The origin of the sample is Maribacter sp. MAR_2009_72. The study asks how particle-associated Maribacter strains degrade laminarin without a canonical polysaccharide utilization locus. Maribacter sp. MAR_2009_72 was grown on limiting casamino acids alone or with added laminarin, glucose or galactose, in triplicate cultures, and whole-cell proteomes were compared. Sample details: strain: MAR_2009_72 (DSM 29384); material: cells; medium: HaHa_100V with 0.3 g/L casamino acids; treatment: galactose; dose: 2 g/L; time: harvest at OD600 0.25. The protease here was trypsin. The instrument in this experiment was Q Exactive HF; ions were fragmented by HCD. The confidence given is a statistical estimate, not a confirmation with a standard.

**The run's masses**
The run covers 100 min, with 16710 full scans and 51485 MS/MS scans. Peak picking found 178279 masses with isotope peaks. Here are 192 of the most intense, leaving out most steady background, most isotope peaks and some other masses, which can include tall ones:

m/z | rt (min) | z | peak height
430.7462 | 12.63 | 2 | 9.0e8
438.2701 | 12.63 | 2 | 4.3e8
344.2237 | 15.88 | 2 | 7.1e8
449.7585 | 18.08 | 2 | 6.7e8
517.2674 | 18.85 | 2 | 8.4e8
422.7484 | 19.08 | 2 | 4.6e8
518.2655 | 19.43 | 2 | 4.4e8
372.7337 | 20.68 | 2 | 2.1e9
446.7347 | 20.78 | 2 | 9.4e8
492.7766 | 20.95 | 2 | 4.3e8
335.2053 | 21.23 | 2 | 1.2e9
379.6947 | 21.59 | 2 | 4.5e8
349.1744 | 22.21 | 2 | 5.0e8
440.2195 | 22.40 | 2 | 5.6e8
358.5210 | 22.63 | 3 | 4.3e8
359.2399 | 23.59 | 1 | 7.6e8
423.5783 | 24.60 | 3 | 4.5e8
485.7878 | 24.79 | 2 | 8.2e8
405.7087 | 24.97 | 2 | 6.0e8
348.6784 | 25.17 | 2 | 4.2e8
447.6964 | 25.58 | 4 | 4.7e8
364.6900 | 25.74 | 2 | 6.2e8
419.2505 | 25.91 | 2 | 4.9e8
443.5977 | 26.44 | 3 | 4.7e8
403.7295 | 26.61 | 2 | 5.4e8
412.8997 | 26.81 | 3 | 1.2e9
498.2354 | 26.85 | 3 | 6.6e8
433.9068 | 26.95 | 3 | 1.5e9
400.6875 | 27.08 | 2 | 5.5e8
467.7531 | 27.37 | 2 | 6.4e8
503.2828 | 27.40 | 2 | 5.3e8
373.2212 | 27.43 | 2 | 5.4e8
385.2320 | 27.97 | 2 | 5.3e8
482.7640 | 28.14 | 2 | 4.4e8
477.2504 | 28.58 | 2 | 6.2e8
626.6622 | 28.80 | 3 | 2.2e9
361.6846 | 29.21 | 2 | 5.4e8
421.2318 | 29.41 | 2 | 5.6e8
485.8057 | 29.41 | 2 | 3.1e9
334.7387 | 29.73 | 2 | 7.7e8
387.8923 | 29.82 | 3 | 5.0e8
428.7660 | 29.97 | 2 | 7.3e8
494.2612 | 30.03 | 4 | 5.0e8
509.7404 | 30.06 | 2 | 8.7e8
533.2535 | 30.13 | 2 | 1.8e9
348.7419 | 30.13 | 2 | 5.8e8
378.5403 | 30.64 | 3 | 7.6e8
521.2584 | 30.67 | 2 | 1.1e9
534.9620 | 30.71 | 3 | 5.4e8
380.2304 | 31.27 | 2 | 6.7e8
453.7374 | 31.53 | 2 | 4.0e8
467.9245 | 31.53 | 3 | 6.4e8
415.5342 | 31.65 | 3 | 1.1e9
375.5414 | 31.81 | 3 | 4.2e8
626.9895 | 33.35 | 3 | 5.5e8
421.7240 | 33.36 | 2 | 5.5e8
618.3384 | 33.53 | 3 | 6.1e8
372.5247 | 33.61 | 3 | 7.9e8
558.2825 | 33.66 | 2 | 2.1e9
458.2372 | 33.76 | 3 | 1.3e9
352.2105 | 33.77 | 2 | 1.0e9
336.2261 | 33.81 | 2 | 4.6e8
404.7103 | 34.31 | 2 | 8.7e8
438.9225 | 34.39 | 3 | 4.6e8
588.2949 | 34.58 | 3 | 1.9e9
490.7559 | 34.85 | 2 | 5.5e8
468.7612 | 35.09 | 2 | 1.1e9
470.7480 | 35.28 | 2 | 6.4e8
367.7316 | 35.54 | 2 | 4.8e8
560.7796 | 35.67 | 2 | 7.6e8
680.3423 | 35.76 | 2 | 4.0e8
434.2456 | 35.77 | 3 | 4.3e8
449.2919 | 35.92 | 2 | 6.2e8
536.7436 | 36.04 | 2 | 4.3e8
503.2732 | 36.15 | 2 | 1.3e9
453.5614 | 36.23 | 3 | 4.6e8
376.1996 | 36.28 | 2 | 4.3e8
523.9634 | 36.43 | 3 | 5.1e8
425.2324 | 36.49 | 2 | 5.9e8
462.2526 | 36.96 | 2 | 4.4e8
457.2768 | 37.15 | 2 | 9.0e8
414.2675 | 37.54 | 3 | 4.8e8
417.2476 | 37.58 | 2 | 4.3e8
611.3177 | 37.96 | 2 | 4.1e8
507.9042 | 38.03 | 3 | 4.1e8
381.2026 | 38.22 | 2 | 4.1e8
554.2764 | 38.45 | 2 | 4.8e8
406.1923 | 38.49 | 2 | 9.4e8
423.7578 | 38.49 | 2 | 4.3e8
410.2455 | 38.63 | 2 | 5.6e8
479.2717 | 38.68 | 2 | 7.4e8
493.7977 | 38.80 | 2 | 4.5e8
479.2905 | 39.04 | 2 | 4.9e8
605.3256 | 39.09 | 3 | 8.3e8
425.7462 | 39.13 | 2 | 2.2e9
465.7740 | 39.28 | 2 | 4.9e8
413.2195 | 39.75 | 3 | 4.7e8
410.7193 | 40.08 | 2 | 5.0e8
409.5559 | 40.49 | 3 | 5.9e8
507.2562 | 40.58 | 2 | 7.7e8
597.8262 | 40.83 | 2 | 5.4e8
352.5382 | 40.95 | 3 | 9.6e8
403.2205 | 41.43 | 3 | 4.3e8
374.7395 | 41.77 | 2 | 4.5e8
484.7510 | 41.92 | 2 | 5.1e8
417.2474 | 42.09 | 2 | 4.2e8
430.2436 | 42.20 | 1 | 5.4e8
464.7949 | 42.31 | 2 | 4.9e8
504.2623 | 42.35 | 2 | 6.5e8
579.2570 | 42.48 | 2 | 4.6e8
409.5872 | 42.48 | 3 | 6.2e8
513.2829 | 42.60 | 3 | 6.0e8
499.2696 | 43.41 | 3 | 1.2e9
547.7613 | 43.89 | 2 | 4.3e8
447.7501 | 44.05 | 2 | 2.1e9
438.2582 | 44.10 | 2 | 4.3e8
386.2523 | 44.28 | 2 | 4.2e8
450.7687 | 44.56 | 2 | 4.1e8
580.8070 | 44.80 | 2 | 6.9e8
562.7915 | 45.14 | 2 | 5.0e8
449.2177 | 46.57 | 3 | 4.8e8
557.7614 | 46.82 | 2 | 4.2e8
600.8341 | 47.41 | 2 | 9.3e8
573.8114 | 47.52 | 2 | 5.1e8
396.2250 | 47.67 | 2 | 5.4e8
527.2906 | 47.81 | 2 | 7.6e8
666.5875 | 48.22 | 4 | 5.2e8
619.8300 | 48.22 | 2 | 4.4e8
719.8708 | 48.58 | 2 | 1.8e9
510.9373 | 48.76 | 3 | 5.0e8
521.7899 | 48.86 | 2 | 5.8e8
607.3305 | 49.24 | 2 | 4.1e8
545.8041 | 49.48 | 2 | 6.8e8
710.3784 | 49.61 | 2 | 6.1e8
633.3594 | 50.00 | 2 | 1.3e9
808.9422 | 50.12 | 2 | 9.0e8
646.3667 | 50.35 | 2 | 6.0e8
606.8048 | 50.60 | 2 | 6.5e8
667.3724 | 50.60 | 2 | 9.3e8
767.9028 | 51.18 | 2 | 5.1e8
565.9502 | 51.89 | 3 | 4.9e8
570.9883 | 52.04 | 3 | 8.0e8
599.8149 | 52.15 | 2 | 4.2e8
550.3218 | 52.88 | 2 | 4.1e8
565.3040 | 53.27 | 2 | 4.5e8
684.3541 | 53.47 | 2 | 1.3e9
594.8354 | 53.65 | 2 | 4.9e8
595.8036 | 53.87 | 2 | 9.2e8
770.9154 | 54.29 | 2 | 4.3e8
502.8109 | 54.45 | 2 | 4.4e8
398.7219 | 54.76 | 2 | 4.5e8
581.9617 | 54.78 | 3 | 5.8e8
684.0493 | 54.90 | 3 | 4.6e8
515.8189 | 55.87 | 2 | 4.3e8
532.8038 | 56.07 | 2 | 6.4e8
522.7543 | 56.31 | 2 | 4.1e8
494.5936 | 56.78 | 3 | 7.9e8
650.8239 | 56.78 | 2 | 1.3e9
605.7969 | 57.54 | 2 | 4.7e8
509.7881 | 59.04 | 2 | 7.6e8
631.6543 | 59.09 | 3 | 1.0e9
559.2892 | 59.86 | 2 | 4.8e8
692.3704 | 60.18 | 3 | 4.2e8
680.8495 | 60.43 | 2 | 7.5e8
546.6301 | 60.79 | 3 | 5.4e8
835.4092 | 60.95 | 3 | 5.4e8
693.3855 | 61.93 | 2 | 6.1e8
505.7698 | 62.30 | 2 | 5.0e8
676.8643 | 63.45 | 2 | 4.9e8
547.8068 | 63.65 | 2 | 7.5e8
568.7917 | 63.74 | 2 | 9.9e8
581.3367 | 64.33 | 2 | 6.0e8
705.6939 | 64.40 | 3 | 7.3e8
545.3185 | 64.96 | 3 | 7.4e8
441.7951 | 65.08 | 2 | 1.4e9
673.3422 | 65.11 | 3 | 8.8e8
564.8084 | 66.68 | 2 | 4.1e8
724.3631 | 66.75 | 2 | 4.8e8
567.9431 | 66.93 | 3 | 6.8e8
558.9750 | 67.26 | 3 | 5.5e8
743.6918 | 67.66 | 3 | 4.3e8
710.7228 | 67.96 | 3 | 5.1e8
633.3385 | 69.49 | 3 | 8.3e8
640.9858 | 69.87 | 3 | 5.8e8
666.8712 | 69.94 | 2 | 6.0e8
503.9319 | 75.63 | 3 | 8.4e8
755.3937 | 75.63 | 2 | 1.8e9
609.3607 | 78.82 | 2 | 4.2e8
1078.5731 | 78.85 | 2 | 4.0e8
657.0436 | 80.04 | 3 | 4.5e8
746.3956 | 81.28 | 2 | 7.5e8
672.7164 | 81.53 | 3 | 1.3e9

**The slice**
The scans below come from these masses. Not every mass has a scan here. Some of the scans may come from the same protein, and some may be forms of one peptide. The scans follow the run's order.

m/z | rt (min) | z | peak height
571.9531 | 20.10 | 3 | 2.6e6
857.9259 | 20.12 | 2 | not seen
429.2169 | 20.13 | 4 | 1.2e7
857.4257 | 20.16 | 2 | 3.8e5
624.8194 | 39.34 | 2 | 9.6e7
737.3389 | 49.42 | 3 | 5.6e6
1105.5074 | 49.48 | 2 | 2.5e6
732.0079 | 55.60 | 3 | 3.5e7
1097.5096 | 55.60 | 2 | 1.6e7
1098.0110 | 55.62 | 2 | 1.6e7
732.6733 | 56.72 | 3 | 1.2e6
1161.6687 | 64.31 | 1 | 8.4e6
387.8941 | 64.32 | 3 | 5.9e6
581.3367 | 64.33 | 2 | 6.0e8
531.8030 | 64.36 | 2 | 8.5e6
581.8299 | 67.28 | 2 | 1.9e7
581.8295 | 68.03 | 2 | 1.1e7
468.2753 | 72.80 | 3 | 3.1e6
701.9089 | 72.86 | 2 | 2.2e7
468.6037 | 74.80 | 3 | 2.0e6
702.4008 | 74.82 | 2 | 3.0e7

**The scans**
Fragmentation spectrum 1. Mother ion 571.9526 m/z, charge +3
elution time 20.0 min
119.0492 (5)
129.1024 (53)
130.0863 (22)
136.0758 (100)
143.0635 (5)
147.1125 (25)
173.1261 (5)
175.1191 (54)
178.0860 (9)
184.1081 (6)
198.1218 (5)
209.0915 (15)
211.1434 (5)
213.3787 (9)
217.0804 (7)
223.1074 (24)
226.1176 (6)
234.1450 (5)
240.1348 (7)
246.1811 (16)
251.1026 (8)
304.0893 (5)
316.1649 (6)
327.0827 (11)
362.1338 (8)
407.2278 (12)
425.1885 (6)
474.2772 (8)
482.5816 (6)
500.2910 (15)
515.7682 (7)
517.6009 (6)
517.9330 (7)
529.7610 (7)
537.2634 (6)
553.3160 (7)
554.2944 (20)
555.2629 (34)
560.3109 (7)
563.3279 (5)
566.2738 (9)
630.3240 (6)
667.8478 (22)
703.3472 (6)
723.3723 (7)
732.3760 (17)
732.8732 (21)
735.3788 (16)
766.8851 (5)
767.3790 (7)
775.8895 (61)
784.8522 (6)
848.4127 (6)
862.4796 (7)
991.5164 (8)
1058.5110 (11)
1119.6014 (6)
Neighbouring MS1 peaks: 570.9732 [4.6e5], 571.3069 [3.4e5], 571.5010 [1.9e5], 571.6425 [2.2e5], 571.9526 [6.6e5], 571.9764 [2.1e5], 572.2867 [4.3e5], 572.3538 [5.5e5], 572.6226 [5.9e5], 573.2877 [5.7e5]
ID: YSESQKEAERVPYK
Match confidence: 0.99
Fragment ions:
  147.1125 y1
  407.2278 y3
  862.4796 y7
  991.5164 y8
  1119.6014 y9
  560.3109 y9++
  667.8478 y11++
  732.3760 y12++
  775.8895 y13++
  517.6009 y13+++
  251.1026 b2
  129.1024 y1-H2O
  130.0863 y1-NH3
  723.3723 y12-H2O++
  766.8851 y13-H2O++
  767.3790 y13-NH3++
  362.1338 b3-H2O
  223.1074 a2
  566.2738 parent-NH3+++
  217.0804 SE internal
  136.0758 immonium Y
  517.9330 y13+++ isotope
  732.8732 y12++ isotope

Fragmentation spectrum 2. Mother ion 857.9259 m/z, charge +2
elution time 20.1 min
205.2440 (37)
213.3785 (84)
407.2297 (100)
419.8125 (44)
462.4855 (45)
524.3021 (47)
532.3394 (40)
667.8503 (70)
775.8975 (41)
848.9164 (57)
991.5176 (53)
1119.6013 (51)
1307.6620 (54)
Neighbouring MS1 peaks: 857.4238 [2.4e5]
ID: YSESQKEAERVPYK as its M+1 isotope
Match confidence: 0.90
Fragment ions:
  407.2297 y3
  991.5176 y8
  1119.6013 y9
  667.8503 y11++
  775.8975 y13++
  848.9164 parent-NH3++

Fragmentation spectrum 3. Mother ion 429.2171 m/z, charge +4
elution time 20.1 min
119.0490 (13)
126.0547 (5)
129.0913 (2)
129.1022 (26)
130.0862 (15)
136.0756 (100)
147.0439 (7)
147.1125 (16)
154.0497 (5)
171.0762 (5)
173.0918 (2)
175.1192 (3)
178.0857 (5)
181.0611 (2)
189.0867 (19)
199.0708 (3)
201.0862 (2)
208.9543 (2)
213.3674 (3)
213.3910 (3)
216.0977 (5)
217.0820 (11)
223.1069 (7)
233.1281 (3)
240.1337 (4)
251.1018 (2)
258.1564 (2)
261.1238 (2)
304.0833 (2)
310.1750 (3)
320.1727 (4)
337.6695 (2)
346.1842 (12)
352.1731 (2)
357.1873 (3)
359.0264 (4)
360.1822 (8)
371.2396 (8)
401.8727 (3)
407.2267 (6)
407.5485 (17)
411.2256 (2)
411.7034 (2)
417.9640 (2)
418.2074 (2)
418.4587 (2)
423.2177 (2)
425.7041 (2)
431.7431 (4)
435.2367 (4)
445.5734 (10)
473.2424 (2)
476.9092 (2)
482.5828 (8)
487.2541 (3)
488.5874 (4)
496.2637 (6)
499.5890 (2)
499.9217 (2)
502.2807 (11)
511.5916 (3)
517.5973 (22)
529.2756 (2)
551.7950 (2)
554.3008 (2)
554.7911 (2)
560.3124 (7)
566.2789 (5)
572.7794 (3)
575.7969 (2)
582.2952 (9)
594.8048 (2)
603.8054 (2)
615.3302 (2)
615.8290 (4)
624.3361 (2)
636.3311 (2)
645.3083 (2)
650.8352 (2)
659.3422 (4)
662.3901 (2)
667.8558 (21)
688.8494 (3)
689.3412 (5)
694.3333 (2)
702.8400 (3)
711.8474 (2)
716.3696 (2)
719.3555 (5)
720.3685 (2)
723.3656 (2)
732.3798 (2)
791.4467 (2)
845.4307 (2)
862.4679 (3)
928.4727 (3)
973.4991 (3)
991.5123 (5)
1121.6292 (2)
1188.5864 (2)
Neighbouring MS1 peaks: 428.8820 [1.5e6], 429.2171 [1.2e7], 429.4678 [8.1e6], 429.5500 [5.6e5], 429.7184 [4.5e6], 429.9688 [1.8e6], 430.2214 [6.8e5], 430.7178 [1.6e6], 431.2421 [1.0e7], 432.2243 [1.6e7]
The same neutral mass as scan 1, at another charge and at about the same time. Recurring here: scan 1's y1, y3, y7, y8, y9++, y11++, y12++ and y13+++.
ID: YSESQKEAERVPYK
Match confidence: 0.99
Fragment ions:
  147.1125 y1
  310.1750 y2
  407.2267 y3
  662.3901 y5
  791.4467 y6
  862.4679 y7
  431.7431 y7++
  991.5123 y8
  496.2637 y8++
  560.3124 y9++
  624.3361 y10++
  667.8558 y11++
  445.5734 y11+++
  732.3798 y12++
  488.5874 y12+++
  517.5973 y13+++
  251.1018 b2
  702.8400 b12++
  129.1022 y1-H2O
  130.0862 y1-NH3
  973.4991 y8-H2O
  487.2541 y8-H2O++
  551.7950 y9-NH3++
  615.3302 y10-H2O++
  615.8290 y10-NH3++
  659.3422 y11-NH3++
  723.3656 y12-H2O++
  645.3083 b11-H2O++
  694.3333 b12-NH3++
  223.1069 a2
  173.0918 EA-CO internal
  189.0867 SE-CO internal
  199.0708 SE-H2O internal
  201.0862 EA internal
  216.0977 SQ internal
  217.0820 SE internal
  233.1281 PY-CO internal
  261.1238 PY internal
  357.1873 AER internal
  136.0756 immonium Y

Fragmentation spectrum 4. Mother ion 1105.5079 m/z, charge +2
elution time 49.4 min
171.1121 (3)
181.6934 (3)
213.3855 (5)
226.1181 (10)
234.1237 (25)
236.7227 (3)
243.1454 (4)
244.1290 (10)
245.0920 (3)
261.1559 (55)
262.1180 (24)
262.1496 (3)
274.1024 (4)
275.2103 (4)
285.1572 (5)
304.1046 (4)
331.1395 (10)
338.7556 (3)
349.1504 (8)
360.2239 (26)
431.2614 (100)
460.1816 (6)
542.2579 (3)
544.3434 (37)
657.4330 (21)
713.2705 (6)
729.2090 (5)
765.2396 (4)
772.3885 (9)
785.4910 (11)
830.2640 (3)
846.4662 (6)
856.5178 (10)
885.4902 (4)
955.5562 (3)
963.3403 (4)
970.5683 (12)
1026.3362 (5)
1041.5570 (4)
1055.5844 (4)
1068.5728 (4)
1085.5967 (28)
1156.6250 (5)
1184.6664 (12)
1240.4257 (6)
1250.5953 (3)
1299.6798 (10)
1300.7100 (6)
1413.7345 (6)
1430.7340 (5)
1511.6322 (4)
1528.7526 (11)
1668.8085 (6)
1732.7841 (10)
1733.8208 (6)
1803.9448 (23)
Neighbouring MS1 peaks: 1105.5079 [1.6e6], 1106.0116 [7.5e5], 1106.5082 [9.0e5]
ID: NFSEGM(+15.99)DNDVDNAQLIAVNK
Match confidence: 0.99
Fragment ions:
  261.1559 y2
  360.2239 y3
  431.2614 y4
  544.3434 y5
  657.4330 y6
  785.4910 y7
  856.5178 y8
  970.5683 y9
  1085.5967 y10
  1184.6664 y11
  1299.6798 y12
  1413.7345 y13
  1528.7526 y14
  1732.7841 y16
  262.1180 b2
  349.1504 b3
  1026.3362 b9
  1240.4257 b11
  243.1454 y2-H2O
  244.1290 y2-NH3
  1068.5728 y10-NH3
  1668.8085 y16-CH4SO
  245.0920 b2-NH3
  331.1395 b3-H2O
  460.1816 b4-H2O
  234.1237 a2
  171.1121 AV internal
  274.1024 SEG internal
  285.1572 AVN internal

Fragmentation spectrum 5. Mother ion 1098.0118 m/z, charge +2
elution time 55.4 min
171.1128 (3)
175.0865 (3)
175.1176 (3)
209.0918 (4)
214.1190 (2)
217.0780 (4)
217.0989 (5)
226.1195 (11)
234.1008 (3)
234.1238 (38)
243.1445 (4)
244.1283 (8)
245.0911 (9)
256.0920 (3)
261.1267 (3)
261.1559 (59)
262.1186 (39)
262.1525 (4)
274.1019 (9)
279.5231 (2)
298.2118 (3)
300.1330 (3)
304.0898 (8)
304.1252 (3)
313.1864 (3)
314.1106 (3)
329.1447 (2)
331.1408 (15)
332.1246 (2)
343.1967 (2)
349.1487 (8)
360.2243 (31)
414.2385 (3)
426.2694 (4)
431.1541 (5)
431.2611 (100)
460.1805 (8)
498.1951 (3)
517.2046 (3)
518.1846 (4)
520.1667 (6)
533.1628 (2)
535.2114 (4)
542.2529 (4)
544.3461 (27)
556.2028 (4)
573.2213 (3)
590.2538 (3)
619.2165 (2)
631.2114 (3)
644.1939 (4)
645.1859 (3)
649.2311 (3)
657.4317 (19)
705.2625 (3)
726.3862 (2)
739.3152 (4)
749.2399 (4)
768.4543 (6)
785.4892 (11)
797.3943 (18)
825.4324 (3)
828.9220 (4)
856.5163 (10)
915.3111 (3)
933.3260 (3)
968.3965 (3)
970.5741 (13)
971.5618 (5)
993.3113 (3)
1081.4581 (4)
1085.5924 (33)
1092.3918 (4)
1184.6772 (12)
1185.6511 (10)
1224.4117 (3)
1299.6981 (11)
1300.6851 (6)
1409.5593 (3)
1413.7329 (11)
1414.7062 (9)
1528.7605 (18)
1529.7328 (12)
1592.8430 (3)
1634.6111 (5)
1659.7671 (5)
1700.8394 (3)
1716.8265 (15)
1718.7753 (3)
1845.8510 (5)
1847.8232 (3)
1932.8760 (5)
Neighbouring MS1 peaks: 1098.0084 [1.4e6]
ID: NFSEGMDNDVDNAQLIAVNK as its M+1 isotope
Match confidence: 0.99
Fragment ions:
  261.1559 y2
  360.2243 y3
  431.2611 y4
  544.3461 y5
  657.4317 y6
  785.4892 y7
  856.5163 y8
  970.5741 y9
  1085.5924 y10
  1184.6772 y11
  1299.6981 y12
  1413.7329 y13
  1528.7605 y14
  1716.8265 y16
  1845.8510 y17
  1932.8760 y18
  262.1186 b2
  349.1487 b3
  535.2114 b5
  243.1445 y2-H2O
  244.1283 y2-NH3
  343.1967 y3-NH3
  414.2385 y4-NH3
  768.4543 y7-NH3
  245.0911 b2-NH3
  331.1408 b3-H2O
  332.1246 b3-NH3
  460.1805 b4-H2O
  517.2046 b5-H2O
  518.1846 b5-NH3
  649.2311 b6-NH3
  993.3113 b9-NH3
  1092.3918 b10-NH3
  234.1238 a2
  171.1128 AV internal
  214.1190 VN internal
  256.0920 SEG-H2O internal
  274.1019 SEG internal
  298.2118 LIA internal
  313.1864 AQL internal
  329.1447 NDV internal
  426.2694 AQLI internal

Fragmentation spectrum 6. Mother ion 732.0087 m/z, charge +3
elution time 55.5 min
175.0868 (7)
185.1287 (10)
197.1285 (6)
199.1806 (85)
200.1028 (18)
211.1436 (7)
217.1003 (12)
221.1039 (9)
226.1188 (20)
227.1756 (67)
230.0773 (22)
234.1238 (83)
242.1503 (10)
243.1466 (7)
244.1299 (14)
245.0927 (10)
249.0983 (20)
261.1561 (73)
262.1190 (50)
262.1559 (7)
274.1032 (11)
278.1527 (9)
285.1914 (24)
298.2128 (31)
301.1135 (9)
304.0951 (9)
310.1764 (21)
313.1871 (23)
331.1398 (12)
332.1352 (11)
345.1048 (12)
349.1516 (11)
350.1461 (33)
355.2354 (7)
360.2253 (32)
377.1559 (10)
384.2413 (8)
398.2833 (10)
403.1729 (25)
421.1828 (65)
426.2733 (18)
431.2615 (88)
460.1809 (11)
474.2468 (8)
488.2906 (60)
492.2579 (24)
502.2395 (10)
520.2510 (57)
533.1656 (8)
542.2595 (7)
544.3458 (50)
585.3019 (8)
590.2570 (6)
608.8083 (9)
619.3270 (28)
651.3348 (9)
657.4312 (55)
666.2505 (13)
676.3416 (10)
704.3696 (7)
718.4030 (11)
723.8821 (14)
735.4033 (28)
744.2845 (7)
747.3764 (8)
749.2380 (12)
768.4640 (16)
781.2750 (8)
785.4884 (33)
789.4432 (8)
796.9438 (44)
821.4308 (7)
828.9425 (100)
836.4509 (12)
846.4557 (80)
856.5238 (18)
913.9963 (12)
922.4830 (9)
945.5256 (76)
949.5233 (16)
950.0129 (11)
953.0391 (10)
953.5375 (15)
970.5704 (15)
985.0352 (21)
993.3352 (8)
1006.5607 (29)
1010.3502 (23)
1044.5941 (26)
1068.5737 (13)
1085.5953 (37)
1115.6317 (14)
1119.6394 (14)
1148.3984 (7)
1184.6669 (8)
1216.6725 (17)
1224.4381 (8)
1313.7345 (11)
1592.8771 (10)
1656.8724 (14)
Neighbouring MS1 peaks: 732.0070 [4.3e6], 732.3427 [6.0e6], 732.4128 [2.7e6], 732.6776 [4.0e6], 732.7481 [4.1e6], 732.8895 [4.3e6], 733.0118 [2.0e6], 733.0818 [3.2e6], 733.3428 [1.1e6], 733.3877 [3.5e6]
Relative to scan 4, this peptide measures about 16.00 Da lighter. The peaks in common include scan 4's y4, y5, y6, y7, y8, y9, y10 and y11. Moved by the same mass: that scan's b9 to 1010.3502, b11 to 1224.4381.
ID: NFSEGMDNDVDNAQLIAVNK
Match confidence: 0.99
Fragment ions:
  261.1561 y2
  360.2253 y3
  431.2615 y4
  544.3458 y5
  657.4312 y6
  785.4884 y7
  856.5238 y8
  970.5704 y9
  1085.5953 y10
  1184.6669 y11
  262.1190 b2
  349.1516 b3
  666.2505 b6
  781.2750 b7
  1010.3502 b9
  1224.4381 b11
  243.1466 y2-H2O
  244.1299 y2-NH3
  768.4640 y7-NH3
  953.5375 y9-NH3
  1068.5737 y10-NH3
  245.0927 b2-NH3
  331.1398 b3-H2O
  460.1809 b4-H2O
  993.3352 b9-NH3
  234.1238 a2
  274.1032 SEG internal
  298.2128 LIA internal
  301.1135 DNA internal
  304.0951 GMD internal
  313.1871 AQL internal
  345.1048 DND internal
  355.2354 QLI internal
  426.2733 AQLI internal

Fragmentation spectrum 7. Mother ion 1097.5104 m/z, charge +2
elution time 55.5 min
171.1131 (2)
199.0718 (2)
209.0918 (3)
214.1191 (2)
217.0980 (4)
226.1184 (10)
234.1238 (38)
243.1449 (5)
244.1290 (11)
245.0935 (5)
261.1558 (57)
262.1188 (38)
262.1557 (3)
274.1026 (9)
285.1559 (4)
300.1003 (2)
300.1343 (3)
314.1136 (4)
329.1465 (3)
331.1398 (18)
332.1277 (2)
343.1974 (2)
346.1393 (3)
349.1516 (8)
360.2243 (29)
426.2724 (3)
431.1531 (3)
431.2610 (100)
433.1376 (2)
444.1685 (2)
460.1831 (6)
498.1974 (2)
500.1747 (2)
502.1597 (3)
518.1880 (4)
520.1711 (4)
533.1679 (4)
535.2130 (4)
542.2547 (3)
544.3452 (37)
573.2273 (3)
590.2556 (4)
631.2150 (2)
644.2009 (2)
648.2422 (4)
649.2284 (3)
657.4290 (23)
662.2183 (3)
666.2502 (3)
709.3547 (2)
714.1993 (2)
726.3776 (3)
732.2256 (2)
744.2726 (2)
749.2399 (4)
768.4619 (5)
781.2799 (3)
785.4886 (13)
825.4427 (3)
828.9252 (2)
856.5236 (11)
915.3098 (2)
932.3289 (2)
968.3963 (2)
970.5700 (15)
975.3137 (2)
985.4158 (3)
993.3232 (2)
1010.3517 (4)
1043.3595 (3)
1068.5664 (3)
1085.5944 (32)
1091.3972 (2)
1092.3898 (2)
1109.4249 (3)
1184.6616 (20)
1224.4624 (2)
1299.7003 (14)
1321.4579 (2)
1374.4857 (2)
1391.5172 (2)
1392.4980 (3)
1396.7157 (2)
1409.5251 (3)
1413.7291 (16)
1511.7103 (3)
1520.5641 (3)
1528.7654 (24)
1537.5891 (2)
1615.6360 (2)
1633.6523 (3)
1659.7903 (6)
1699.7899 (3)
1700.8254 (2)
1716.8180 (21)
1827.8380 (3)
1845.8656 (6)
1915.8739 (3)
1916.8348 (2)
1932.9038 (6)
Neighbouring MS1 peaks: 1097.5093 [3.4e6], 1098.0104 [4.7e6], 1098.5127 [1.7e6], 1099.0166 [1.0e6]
The same neutral mass as scan 6, in a different charge state and at about the same time. The peaks in common include that scan's y4, y5, y6, y7, y8, y9, y10 and y11.
ID: NFSEGMDNDVDNAQLIAVNK
Match confidence: 0.99
Fragment ions:
  261.1558 y2
  360.2243 y3
  431.2610 y4
  544.3452 y5
  657.4290 y6
  785.4886 y7
  856.5236 y8
  970.5700 y9
  1085.5944 y10
  1184.6616 y11
  1299.7003 y12
  1413.7291 y13
  1528.7654 y14
  1659.7903 y15
  1716.8180 y16
  1845.8656 y17
  1932.9038 y18
  262.1188 b2
  349.1516 b3
  535.2130 b5
  666.2502 b6
  781.2799 b7
  1010.3517 b9
  1109.4249 b10
  1224.4624 b11
  1409.5251 b13
  1537.5891 b14
  243.1449 y2-H2O
  244.1290 y2-NH3
  343.1974 y3-NH3
  768.4619 y7-NH3
  1068.5664 y10-NH3
  1396.7157 y13-NH3
  1699.7899 y16-NH3
  1827.8380 y17-H2O
  245.0935 b2-NH3
  331.1398 b3-H2O
  332.1277 b3-NH3
  460.1831 b4-H2O
  518.1880 b5-NH3
  648.2422 b6-H2O
  649.2284 b6-NH3
  993.3232 b9-NH3
  1091.3972 b10-H2O
  1092.3898 b10-NH3
  1321.4579 b12-NH3
  1391.5172 b13-H2O
  1392.4980 b13-NH3
  1520.5641 b14-NH3
  1633.6523 b15-NH3
  1915.8739 b18-H2O
  1916.8348 b18-NH3
  234.1238 a2
  171.1131 AV internal
  214.1191 VN internal
  274.1026 SEG internal
  285.1559 AVN internal
  329.1465 NDV internal
  426.2724 AQLI internal
  433.1376 EGMD internal

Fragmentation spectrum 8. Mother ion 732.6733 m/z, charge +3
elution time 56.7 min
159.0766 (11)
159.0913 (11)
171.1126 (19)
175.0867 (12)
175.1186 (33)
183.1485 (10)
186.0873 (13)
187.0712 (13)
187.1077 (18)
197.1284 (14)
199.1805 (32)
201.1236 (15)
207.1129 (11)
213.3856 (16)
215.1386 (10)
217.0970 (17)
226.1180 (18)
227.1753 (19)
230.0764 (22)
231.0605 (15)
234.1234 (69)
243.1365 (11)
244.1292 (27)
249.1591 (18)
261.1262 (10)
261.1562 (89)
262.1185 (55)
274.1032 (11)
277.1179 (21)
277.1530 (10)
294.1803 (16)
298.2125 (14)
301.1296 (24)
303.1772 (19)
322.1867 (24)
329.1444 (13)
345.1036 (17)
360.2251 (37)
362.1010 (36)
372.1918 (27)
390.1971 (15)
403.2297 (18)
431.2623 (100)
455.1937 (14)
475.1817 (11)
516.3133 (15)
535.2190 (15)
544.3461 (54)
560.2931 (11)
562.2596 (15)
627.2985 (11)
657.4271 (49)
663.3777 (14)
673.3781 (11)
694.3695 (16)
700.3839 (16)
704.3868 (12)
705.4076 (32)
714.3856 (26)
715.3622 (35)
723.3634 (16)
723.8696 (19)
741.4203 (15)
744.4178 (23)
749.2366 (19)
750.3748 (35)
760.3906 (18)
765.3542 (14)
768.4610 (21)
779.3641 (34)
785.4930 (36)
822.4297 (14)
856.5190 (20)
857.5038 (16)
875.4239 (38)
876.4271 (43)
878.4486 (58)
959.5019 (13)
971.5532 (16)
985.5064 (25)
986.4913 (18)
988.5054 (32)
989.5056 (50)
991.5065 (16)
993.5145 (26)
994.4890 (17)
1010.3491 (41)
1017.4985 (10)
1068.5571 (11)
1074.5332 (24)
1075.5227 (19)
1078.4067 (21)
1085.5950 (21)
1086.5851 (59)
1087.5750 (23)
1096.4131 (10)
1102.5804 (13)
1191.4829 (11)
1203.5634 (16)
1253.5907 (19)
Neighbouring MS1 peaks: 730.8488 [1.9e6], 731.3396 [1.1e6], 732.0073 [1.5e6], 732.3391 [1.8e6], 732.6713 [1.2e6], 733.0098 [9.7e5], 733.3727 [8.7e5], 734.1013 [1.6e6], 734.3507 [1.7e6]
ID: NFSEGMDNDVDN(+0.98)AQLIAVNK as its M+1 isotope
Match confidence: 0.85
Fragment ions:
  261.1562 y2
  360.2251 y3
  431.2623 y4
  544.3461 y5
  657.4271 y6
  785.4930 y7
  856.5190 y8
  971.5532 y9
  1086.5851 y10
  262.1185 b2
  535.2190 b5
  1010.3491 b9
  244.1292 y2-NH3
  768.4610 y7-NH3
  1068.5571 y10-H2O
  234.1234 a2
  274.1032 SEG internal
  298.2125 LIA internal
  329.1444 NDV internal
  345.1036 DND internal

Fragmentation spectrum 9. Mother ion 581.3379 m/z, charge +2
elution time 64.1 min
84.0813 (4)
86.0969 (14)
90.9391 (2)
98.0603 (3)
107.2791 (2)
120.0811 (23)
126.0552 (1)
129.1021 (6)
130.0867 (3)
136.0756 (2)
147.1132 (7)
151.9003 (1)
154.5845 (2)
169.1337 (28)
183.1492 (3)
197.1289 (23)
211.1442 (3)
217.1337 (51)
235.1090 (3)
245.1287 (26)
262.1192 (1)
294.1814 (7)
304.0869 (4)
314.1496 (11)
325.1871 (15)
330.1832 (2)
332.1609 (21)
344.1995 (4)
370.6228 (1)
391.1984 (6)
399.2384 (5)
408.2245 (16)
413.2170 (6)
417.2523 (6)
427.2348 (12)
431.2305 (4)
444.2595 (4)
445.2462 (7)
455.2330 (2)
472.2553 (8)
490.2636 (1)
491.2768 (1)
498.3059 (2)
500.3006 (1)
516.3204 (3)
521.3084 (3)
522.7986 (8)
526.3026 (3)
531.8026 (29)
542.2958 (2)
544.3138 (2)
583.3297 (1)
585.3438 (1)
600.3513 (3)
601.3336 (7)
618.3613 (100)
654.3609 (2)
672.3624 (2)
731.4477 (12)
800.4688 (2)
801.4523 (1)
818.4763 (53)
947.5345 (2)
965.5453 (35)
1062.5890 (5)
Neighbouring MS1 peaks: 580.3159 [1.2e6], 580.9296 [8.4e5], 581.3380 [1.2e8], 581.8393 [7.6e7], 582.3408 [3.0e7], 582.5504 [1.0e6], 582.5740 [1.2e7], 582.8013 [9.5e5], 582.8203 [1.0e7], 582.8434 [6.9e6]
ID: VPFSIPINFK
Match confidence: 0.99
Fragment ions:
  147.1132 y1
  294.1814 y2
  408.2245 y3
  521.3084 y4
  618.3613 y5
  731.4477 y6
  818.4763 y7
  965.5453 y8
  531.8026 y9++
  197.1289 b2
  344.1995 b3
  431.2305 b4
  544.3138 b5
  129.1021 y1-H2O
  130.0867 y1-NH3
  391.1984 y3-NH3
  601.3336 y5-NH3
  800.4688 y7-H2O
  801.4523 y7-NH3
  947.5345 y8-H2O
  522.7986 y9-H2O++
  413.2170 b4-H2O
  526.3026 b5-H2O
  169.1337 a2
  516.3204 a5
  183.1492 IP-CO internal
  211.1442 IP internal
  217.1337 PF-CO internal
  235.1090 FS internal
  245.1287 PF internal
  262.1192 NF internal
  314.1496 PFS-H2O internal
  325.1871 PIN internal
  332.1609 PFS internal
  445.2462 PFSI internal
  472.2553 PINF internal
  542.2958 PFSIP internal
  84.0813 immonium K-NH3
  86.0969 immonium L/I
  120.0811 immonium F

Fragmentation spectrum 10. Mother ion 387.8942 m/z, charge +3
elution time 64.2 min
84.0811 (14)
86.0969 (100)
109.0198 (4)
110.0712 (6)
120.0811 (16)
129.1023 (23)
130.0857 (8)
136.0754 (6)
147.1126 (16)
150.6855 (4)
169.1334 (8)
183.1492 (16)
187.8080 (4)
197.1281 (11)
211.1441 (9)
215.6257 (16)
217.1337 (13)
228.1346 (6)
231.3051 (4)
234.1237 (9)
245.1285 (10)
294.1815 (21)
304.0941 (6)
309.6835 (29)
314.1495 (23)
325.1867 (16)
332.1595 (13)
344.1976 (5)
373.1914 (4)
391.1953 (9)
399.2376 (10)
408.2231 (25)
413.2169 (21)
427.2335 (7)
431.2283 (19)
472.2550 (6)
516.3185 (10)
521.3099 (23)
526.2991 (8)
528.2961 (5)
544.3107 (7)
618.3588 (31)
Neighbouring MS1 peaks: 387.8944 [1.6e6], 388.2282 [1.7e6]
The same neutral mass as scan 9, at another charge and at about the same time. The peaks in common include that scan's b3, b4, b5, y1, y2, y3, y4 and y5.
ID: VPFSIPINFK
Match confidence: 0.99
Fragment ions:
  147.1126 y1
  294.1815 y2
  408.2231 y3
  521.3099 y4
  618.3588 y5
  309.6835 y5++
  197.1281 b2
  344.1976 b3
  431.2283 b4
  544.3107 b5
  129.1023 y1-H2O
  130.0857 y1-NH3
  391.1953 y3-NH3
  413.2169 b4-H2O
  526.2991 b5-H2O
  169.1334 a2
  516.3185 a5
  183.1492 IP-CO internal
  211.1441 IP internal
  217.1337 PF-CO internal
  228.1346 IN internal
  245.1285 PF internal
  314.1495 PFS-H2O internal
  325.1867 PIN internal
  332.1595 PFS internal
  472.2550 PINF internal
  84.0811 immonium K-NH3
  86.0969 immonium L/I
  120.0811 immonium F

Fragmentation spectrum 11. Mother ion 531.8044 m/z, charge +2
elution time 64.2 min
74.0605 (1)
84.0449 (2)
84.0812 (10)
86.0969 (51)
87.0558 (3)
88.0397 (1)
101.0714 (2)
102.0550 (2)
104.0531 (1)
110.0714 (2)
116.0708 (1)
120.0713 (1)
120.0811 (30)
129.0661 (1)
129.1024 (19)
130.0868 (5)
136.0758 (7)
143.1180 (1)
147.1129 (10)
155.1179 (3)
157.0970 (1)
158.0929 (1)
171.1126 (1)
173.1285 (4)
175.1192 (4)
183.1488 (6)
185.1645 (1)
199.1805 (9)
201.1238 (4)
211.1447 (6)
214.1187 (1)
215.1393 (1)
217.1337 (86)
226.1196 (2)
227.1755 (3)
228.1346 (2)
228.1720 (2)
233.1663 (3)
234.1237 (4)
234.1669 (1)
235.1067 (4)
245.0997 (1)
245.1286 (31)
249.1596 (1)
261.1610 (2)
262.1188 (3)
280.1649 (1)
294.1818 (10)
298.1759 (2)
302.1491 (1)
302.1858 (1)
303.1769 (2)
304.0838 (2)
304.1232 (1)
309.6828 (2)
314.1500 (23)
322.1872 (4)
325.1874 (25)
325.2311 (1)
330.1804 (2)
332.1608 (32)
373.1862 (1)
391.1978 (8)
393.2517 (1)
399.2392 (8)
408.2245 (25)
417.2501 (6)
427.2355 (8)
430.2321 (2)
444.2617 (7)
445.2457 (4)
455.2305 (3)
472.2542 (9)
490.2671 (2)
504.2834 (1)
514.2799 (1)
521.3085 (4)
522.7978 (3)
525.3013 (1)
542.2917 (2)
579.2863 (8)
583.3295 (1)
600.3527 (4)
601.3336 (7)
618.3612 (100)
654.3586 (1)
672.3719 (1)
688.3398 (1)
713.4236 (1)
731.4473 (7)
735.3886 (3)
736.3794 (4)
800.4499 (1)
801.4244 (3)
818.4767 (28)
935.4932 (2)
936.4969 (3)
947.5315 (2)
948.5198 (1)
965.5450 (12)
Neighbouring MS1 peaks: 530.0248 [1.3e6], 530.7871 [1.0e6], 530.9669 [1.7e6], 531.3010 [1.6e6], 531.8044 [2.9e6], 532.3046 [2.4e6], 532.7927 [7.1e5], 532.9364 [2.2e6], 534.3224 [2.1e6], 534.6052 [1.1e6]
Relative to scan 10, this peptide measures about 99.07 Da lighter. Shared peaks include scan 10's y1, y2, y3, y4, y5 and y5++. Shifted by that mass: scan 10's b3 to 245.1286 (b2 here), b4 to 332.1608 (b3 here), b5 to 445.2457 (b4 here).
ID: PFSIPINFK
Match confidence: 0.99
Fragment ions:
  147.1129 y1
  294.1818 y2
  408.2245 y3
  521.3085 y4
  261.1610 y4++
  618.3612 y5
  309.6828 y5++
  731.4473 y6
  818.4767 y7
  965.5450 y8
  245.1286 b2
  332.1608 b3
  445.2457 b4
  129.1024 y1-H2O
  130.0868 y1-NH3
  391.1978 y3-NH3
  504.2834 y4-NH3
  601.3336 y5-NH3
  947.5315 y8-H2O
  948.5198 y8-NH3
  314.1500 b3-H2O
  427.2355 b4-H2O
  217.1337 a2
  417.2501 a4
  522.7978 parent-H2O++
  173.1285 SI-CO internal
  183.1488 IP-CO internal
  201.1238 SI internal
  211.1447 IP internal
  228.1346 IN internal
  234.1237 NF-CO internal
  235.1067 FS internal
  262.1188 NF internal
  280.1649 SIP-H2O internal
  298.1759 SIP internal
  325.1874 PIN internal
  472.2542 PINF internal
  84.0812 immonium K-NH3
  86.0969 immonium L/I
  87.0558 immonium N
  120.0811 immonium F

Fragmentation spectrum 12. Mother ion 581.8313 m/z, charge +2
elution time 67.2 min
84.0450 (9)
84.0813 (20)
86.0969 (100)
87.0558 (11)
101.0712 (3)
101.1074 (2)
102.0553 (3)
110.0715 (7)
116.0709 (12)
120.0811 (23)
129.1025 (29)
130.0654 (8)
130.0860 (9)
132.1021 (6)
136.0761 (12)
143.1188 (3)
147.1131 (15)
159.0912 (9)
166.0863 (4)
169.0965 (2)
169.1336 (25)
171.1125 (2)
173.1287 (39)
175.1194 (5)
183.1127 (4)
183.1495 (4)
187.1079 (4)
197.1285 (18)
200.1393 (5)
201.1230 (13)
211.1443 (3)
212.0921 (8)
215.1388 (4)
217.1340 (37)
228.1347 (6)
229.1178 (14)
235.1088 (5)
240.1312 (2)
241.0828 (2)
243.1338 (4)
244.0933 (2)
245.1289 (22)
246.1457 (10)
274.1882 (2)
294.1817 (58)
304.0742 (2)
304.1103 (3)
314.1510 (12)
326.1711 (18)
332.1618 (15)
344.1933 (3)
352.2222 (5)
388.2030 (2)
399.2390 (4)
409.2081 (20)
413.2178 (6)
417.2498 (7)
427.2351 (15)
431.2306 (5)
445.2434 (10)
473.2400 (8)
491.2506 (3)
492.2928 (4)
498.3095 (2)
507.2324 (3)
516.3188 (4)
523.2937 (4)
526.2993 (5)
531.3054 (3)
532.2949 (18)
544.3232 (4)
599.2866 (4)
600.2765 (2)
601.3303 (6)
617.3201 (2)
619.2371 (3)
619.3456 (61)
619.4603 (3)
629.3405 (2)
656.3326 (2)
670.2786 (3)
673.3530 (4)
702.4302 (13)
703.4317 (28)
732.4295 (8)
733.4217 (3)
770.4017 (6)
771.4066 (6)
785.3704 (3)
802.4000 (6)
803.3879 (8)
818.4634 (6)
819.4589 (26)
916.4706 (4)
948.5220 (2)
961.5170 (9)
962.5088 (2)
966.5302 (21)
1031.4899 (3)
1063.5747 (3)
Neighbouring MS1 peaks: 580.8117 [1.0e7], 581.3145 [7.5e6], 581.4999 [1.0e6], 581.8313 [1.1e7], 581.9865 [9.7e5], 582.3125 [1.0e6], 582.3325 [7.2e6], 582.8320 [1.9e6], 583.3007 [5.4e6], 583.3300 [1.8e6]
Compared with scan 9, this peptide measures about 0.99 Da heavier. Recurring here: scan 9's b2, b3, b4, y1 and y2. Moved by the same mass: that scan's y3 to 409.2081, y5 to 619.3456, y6 to 732.4295, y7 to 819.4589, y8 to 966.5302.
ID: VPFSIPIN(+0.98)FK
Match confidence: 0.99
Fragment ions:
  147.1131 y1
  294.1817 y2
  409.2081 y3
  619.3456 y5
  732.4295 y6
  819.4589 y7
  966.5302 y8
  1063.5747 y9
  532.2949 y9++
  197.1285 b2
  344.1933 b3
  431.2306 b4
  129.1025 y1-H2O
  130.0860 y1-NH3
  948.5220 y8-H2O
  523.2937 y9-H2O++
  413.2178 b4-H2O
  526.2993 b5-H2O
  169.1336 a2
  173.1287 SI-CO internal
  183.1127 SI-H2O internal
  183.1495 IP-CO internal
  201.1230 SI internal
  211.1443 IP internal
  217.1340 PF-CO internal
  229.1178 IN(+0.98) internal
  235.1088 FS internal
  245.1289 PF internal
  314.1510 PFS-H2O internal
  326.1711 PIN(+0.98) internal
  332.1618 PFS internal
  445.2434 PFSI internal
  473.2400 PIN(+0.98)F internal
  84.0813 immonium K-NH3
  86.0969 immonium L/I
  101.1074 immonium K
  120.0811 immonium F

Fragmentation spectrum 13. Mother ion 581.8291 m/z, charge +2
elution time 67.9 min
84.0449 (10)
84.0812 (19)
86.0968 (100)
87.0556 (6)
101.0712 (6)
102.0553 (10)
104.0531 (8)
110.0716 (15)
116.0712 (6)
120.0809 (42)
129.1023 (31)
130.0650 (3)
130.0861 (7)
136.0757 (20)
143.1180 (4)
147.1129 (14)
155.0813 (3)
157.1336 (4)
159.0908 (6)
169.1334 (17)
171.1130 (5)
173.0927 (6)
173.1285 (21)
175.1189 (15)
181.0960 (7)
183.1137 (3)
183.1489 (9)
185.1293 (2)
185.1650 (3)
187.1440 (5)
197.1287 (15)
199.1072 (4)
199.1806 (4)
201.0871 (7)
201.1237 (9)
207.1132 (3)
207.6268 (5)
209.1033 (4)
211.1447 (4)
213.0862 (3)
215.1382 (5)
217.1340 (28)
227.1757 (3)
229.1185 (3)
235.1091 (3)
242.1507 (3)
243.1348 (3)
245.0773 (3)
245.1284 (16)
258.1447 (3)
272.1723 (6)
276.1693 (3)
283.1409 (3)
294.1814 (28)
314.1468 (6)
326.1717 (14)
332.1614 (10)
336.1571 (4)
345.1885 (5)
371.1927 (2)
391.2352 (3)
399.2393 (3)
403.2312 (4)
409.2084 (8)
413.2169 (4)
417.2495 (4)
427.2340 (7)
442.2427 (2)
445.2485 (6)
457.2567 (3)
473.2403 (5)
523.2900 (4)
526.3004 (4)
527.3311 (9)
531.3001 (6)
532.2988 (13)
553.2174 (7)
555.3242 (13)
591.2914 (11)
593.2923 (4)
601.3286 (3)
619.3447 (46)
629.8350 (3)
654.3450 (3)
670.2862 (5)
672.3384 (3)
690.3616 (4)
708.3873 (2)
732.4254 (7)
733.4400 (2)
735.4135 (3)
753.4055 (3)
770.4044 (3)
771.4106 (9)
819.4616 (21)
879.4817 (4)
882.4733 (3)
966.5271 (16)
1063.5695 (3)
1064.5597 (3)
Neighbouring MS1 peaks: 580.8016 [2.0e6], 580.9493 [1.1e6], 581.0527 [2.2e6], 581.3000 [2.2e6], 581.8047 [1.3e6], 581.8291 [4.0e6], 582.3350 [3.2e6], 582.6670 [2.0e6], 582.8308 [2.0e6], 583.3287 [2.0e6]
The same precursor as scan 12. The peaks in common include that scan's y1, y2, y3, y5, y6, y7, y8 and y9++.
ID: VPFSIPIN(+0.98)FK
Match confidence: 0.99
Fragment ions:
  147.1129 y1
  294.1814 y2
  409.2084 y3
  619.3447 y5
  732.4254 y6
  819.4616 y7
  966.5271 y8
  532.2988 y9++
  197.1287 b2
  129.1023 y1-H2O
  130.0861 y1-NH3
  276.1693 y2-H2O
  523.2900 y9-H2O++
  413.2169 b4-H2O
  526.3004 b5-H2O
  169.1334 a2
  326.1717 PIN(+0.98) internal
  332.1614 PFS internal
  473.2403 PIN(+0.98)F internal
  84.0812 immonium K-NH3
  86.0968 immonium L/I
  120.0809 immonium F

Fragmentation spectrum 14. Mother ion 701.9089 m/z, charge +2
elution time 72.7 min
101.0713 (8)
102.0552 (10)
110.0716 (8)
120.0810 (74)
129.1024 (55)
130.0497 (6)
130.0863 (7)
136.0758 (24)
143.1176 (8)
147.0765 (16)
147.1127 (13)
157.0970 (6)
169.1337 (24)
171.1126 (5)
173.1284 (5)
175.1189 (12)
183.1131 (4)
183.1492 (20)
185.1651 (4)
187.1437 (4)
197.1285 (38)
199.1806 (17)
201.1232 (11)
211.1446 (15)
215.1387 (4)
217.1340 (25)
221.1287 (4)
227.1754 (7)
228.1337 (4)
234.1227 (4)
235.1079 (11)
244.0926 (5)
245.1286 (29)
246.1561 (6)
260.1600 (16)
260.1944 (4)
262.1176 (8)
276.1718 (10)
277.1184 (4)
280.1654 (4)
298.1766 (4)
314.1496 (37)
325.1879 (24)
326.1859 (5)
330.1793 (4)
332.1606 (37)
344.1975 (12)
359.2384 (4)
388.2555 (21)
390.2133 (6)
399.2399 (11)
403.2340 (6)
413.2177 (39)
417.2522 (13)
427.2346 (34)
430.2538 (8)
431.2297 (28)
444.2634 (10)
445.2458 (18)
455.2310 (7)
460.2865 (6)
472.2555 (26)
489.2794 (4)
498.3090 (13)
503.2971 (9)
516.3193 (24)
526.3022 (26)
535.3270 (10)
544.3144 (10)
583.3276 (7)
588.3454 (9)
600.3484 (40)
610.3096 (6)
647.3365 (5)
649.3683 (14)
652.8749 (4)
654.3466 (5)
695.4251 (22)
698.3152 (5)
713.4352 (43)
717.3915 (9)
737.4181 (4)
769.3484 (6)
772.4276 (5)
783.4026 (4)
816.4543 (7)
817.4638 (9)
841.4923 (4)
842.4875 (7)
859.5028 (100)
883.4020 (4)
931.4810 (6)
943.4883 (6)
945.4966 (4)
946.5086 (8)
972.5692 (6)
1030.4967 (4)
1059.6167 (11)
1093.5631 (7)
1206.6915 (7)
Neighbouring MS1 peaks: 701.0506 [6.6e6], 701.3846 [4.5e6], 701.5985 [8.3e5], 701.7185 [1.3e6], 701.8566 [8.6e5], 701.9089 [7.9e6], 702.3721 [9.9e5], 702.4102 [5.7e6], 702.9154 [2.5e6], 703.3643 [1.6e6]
Relative to scan 9, the neutral mass is about 241.14 Da heavier. Recurring here: scan 9's b2, b3, b4 and b5. Shifted by that mass: scan 9's y1 to 388.2555 (y3 here), y2 to 535.3270 (y4 here), y3 to 649.3683 (y5 here), y5 to 859.5028 (y7 here), y7 to 1059.6167 (y9 here).
ID: VPFSIPINFKLQ
Match confidence: 0.99
Fragment ions:
  147.0765 y1
  260.1600 y2
  388.2555 y3
  535.3270 y4
  649.3683 y5
  859.5028 y7
  430.2538 y7++
  1059.6167 y9
  1206.6915 y10
  197.1285 b2
  344.1975 b3
  431.2297 b4
  544.3144 b5
  130.0497 y1-NH3
  842.4875 y7-NH3
  326.1859 b3-H2O
  413.2177 b4-H2O
  526.3022 b5-H2O
  169.1337 a2
  403.2340 a4
  516.3193 a5
  280.1654 SIP-H2O internal
  298.1766 SIP internal
  314.1496 PFS-H2O internal
  325.1879 PIN internal
  332.1606 PFS internal
  390.2133 NFK internal
  445.2458 PFSI internal
  472.2555 PINF internal
  503.2971 INFK internal
  600.3484 PINFK internal
  713.4352 PINFKL internal
  101.0713 immonium Q
  120.0810 immonium F
Probably mixed in: LLPLSLNEQFEVEQTIAR (3+), giving y1 175.1189, b2 227.1754, y2 246.1561, y3 359.2384, y4 460.2865, y5 588.3454, y6 717.3915, y7 816.4543, y8 945.4966

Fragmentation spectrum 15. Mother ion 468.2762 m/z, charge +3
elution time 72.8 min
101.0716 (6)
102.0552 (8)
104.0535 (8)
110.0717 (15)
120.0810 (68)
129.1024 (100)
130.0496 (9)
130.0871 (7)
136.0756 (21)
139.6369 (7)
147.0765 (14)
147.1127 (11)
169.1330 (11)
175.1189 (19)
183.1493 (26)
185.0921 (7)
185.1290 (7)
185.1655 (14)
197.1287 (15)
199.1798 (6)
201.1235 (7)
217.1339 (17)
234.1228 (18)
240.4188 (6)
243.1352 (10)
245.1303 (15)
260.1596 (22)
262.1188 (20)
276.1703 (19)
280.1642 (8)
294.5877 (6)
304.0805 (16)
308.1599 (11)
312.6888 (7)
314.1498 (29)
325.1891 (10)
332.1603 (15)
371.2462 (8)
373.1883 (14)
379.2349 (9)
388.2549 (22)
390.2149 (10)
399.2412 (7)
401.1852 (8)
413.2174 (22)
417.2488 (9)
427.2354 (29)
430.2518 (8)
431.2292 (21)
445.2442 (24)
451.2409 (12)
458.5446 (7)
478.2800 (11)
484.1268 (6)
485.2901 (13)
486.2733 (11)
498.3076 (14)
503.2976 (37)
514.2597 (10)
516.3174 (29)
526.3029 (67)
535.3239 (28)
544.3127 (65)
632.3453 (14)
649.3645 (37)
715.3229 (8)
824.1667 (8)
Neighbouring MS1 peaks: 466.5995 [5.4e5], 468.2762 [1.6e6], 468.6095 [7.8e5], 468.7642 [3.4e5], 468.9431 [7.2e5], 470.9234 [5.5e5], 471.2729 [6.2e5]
The same neutral mass as scan 14, in a different charge state and at about the same time. The peaks in common include scan 14's b4, b5, y1, y2, y3, y4, y5 and y7++.
ID: VPFSIPINFKLQ
Match confidence: 0.99
Fragment ions:
  147.0765 y1
  260.1596 y2
  388.2549 y3
  535.3239 y4
  649.3645 y5
  325.1891 y5++
  430.2518 y7++
  197.1287 b2
  431.2292 b4
  544.3127 b5
  130.0496 y1-NH3
  243.1352 y2-NH3
  632.3453 y5-NH3
  478.2800 y8-NH3++
  413.2174 b4-H2O
  526.3029 b5-H2O
  169.1330 a2
  516.3174 a5
  314.1498 PFS-H2O internal
  332.1603 PFS internal
  390.2149 NFK internal
  445.2442 PFSI internal
  503.2976 INFK internal
  101.0716 immonium Q
  120.0810 immonium F

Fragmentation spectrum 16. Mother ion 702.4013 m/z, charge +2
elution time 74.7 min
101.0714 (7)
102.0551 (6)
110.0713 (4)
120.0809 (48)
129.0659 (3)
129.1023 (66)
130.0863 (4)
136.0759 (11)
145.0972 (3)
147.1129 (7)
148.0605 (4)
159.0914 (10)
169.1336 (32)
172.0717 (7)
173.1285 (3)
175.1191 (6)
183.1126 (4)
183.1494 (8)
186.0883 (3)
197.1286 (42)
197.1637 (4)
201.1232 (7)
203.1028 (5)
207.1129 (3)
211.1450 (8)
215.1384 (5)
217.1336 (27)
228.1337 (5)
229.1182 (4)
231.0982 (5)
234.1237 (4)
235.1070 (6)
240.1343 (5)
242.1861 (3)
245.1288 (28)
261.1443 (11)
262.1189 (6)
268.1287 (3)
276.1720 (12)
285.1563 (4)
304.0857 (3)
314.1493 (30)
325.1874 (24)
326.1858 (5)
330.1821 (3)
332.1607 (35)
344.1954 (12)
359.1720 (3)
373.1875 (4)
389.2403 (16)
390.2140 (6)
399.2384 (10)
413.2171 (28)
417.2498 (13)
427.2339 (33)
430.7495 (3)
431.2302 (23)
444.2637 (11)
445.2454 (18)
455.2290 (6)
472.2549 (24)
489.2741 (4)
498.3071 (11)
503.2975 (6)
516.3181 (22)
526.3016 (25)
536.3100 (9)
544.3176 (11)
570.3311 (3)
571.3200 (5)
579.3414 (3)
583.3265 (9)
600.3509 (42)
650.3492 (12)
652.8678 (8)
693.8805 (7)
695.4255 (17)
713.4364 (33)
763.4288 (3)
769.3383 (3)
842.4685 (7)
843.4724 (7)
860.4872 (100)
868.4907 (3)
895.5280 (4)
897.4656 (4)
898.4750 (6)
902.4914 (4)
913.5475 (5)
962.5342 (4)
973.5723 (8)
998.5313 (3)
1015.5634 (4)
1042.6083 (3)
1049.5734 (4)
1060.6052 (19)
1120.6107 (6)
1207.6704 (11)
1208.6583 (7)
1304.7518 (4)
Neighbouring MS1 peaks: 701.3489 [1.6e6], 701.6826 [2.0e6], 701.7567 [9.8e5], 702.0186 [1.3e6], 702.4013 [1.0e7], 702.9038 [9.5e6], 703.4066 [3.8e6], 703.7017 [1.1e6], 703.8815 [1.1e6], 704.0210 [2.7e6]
Relative to scan 15, the neutral mass is about 0.98 Da heavier. Recurring here: scan 15's b2, b4 and b5. Shifted by that mass: scan 15's y1 to 148.0605, y2 to 261.1443, y3 to 389.2403, y4 to 536.3100, y5 to 650.3492.
ID: VPFSIPINFKLQ(+0.98)
Match confidence: 0.99
Fragment ions:
  148.0605 y1
  261.1443 y2
  389.2403 y3
  536.3100 y4
  650.3492 y5
  763.4288 y6
  860.4872 y7
  430.7495 y7++
  973.5723 y8
  1060.6052 y9
  1207.6704 y10
  652.8678 y11++
  197.1286 b2
  344.1954 b3
  431.2302 b4
  544.3176 b5
  868.4907 b8
  1015.5634 b9
  843.4724 y7-NH3
  326.1858 b3-H2O
  413.2171 b4-H2O
  526.3016 b5-H2O
  998.5313 b9-NH3
  169.1336 a2
  516.3181 a5
  693.8805 parent-NH3++
  314.1493 PFS-H2O internal
  325.1874 PIN internal
  332.1607 PFS internal
  390.2140 NFK internal
  445.2454 PFSI internal
  472.2549 PINF internal
  503.2975 INFK internal
  600.3509 PINFK internal
  713.4364 PINFKL internal
  120.0809 immonium F

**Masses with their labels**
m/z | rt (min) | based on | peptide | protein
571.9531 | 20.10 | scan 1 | YSESQKEAERVPYK | -
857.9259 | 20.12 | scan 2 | YSESQKEAERVPYK as its M+1 isotope | -
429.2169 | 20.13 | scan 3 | YSESQKEAERVPYK | -
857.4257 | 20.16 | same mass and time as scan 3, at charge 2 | YSESQKEAERVPYK | -
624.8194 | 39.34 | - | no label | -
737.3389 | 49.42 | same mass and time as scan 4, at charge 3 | NFSEGM(+15.99)DNDVDNAQLIAVNK | -
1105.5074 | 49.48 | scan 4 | NFSEGM(+15.99)DNDVDNAQLIAVNK | -
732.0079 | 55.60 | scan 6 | NFSEGMDNDVDNAQLIAVNK | -
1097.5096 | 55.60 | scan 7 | NFSEGMDNDVDNAQLIAVNK | -
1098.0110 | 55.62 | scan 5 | NFSEGMDNDVDNAQLIAVNK as its M+1 isotope | -
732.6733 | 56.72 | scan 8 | NFSEGMDNDVDN(+0.98)AQLIAVNK as its M+1 isotope | -
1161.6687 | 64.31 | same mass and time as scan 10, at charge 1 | VPFSIPINFK | Energy transducer TonB (A0ABU7IPW3)
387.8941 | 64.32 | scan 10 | VPFSIPINFK | Energy transducer TonB (A0ABU7IPW3)
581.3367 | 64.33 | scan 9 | VPFSIPINFK | Energy transducer TonB (A0ABU7IPW3)
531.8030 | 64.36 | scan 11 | PFSIPINFK | Energy transducer TonB (A0ABU7IPW3)
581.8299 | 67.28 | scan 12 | VPFSIPIN(+0.98)FK | Energy transducer TonB (A0ABU7IPW3)
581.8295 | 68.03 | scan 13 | VPFSIPIN(+0.98)FK | Energy transducer TonB (A0ABU7IPW3)
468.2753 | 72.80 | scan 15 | VPFSIPINFKLQ | Energy transducer TonB (A0ABU7IPW3)
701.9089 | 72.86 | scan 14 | VPFSIPINFKLQ | Energy transducer TonB (A0ABU7IPW3)
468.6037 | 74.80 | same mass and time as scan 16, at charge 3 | VPFSIPINFKLQ(+0.98) | Energy transducer TonB (A0ABU7IPW3)
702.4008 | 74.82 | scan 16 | VPFSIPINFKLQ(+0.98) | Energy transducer TonB (A0ABU7IPW3)

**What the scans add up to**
- Scans 9, 10, 11, 12, 13, 14, 15 and 16: 3 peptides of Energy transducer TonB (V1I91_01460, A0ABU7IPW3, Maribacter cobaltidurans). These scans cover residues 223-234 of its 234 residues.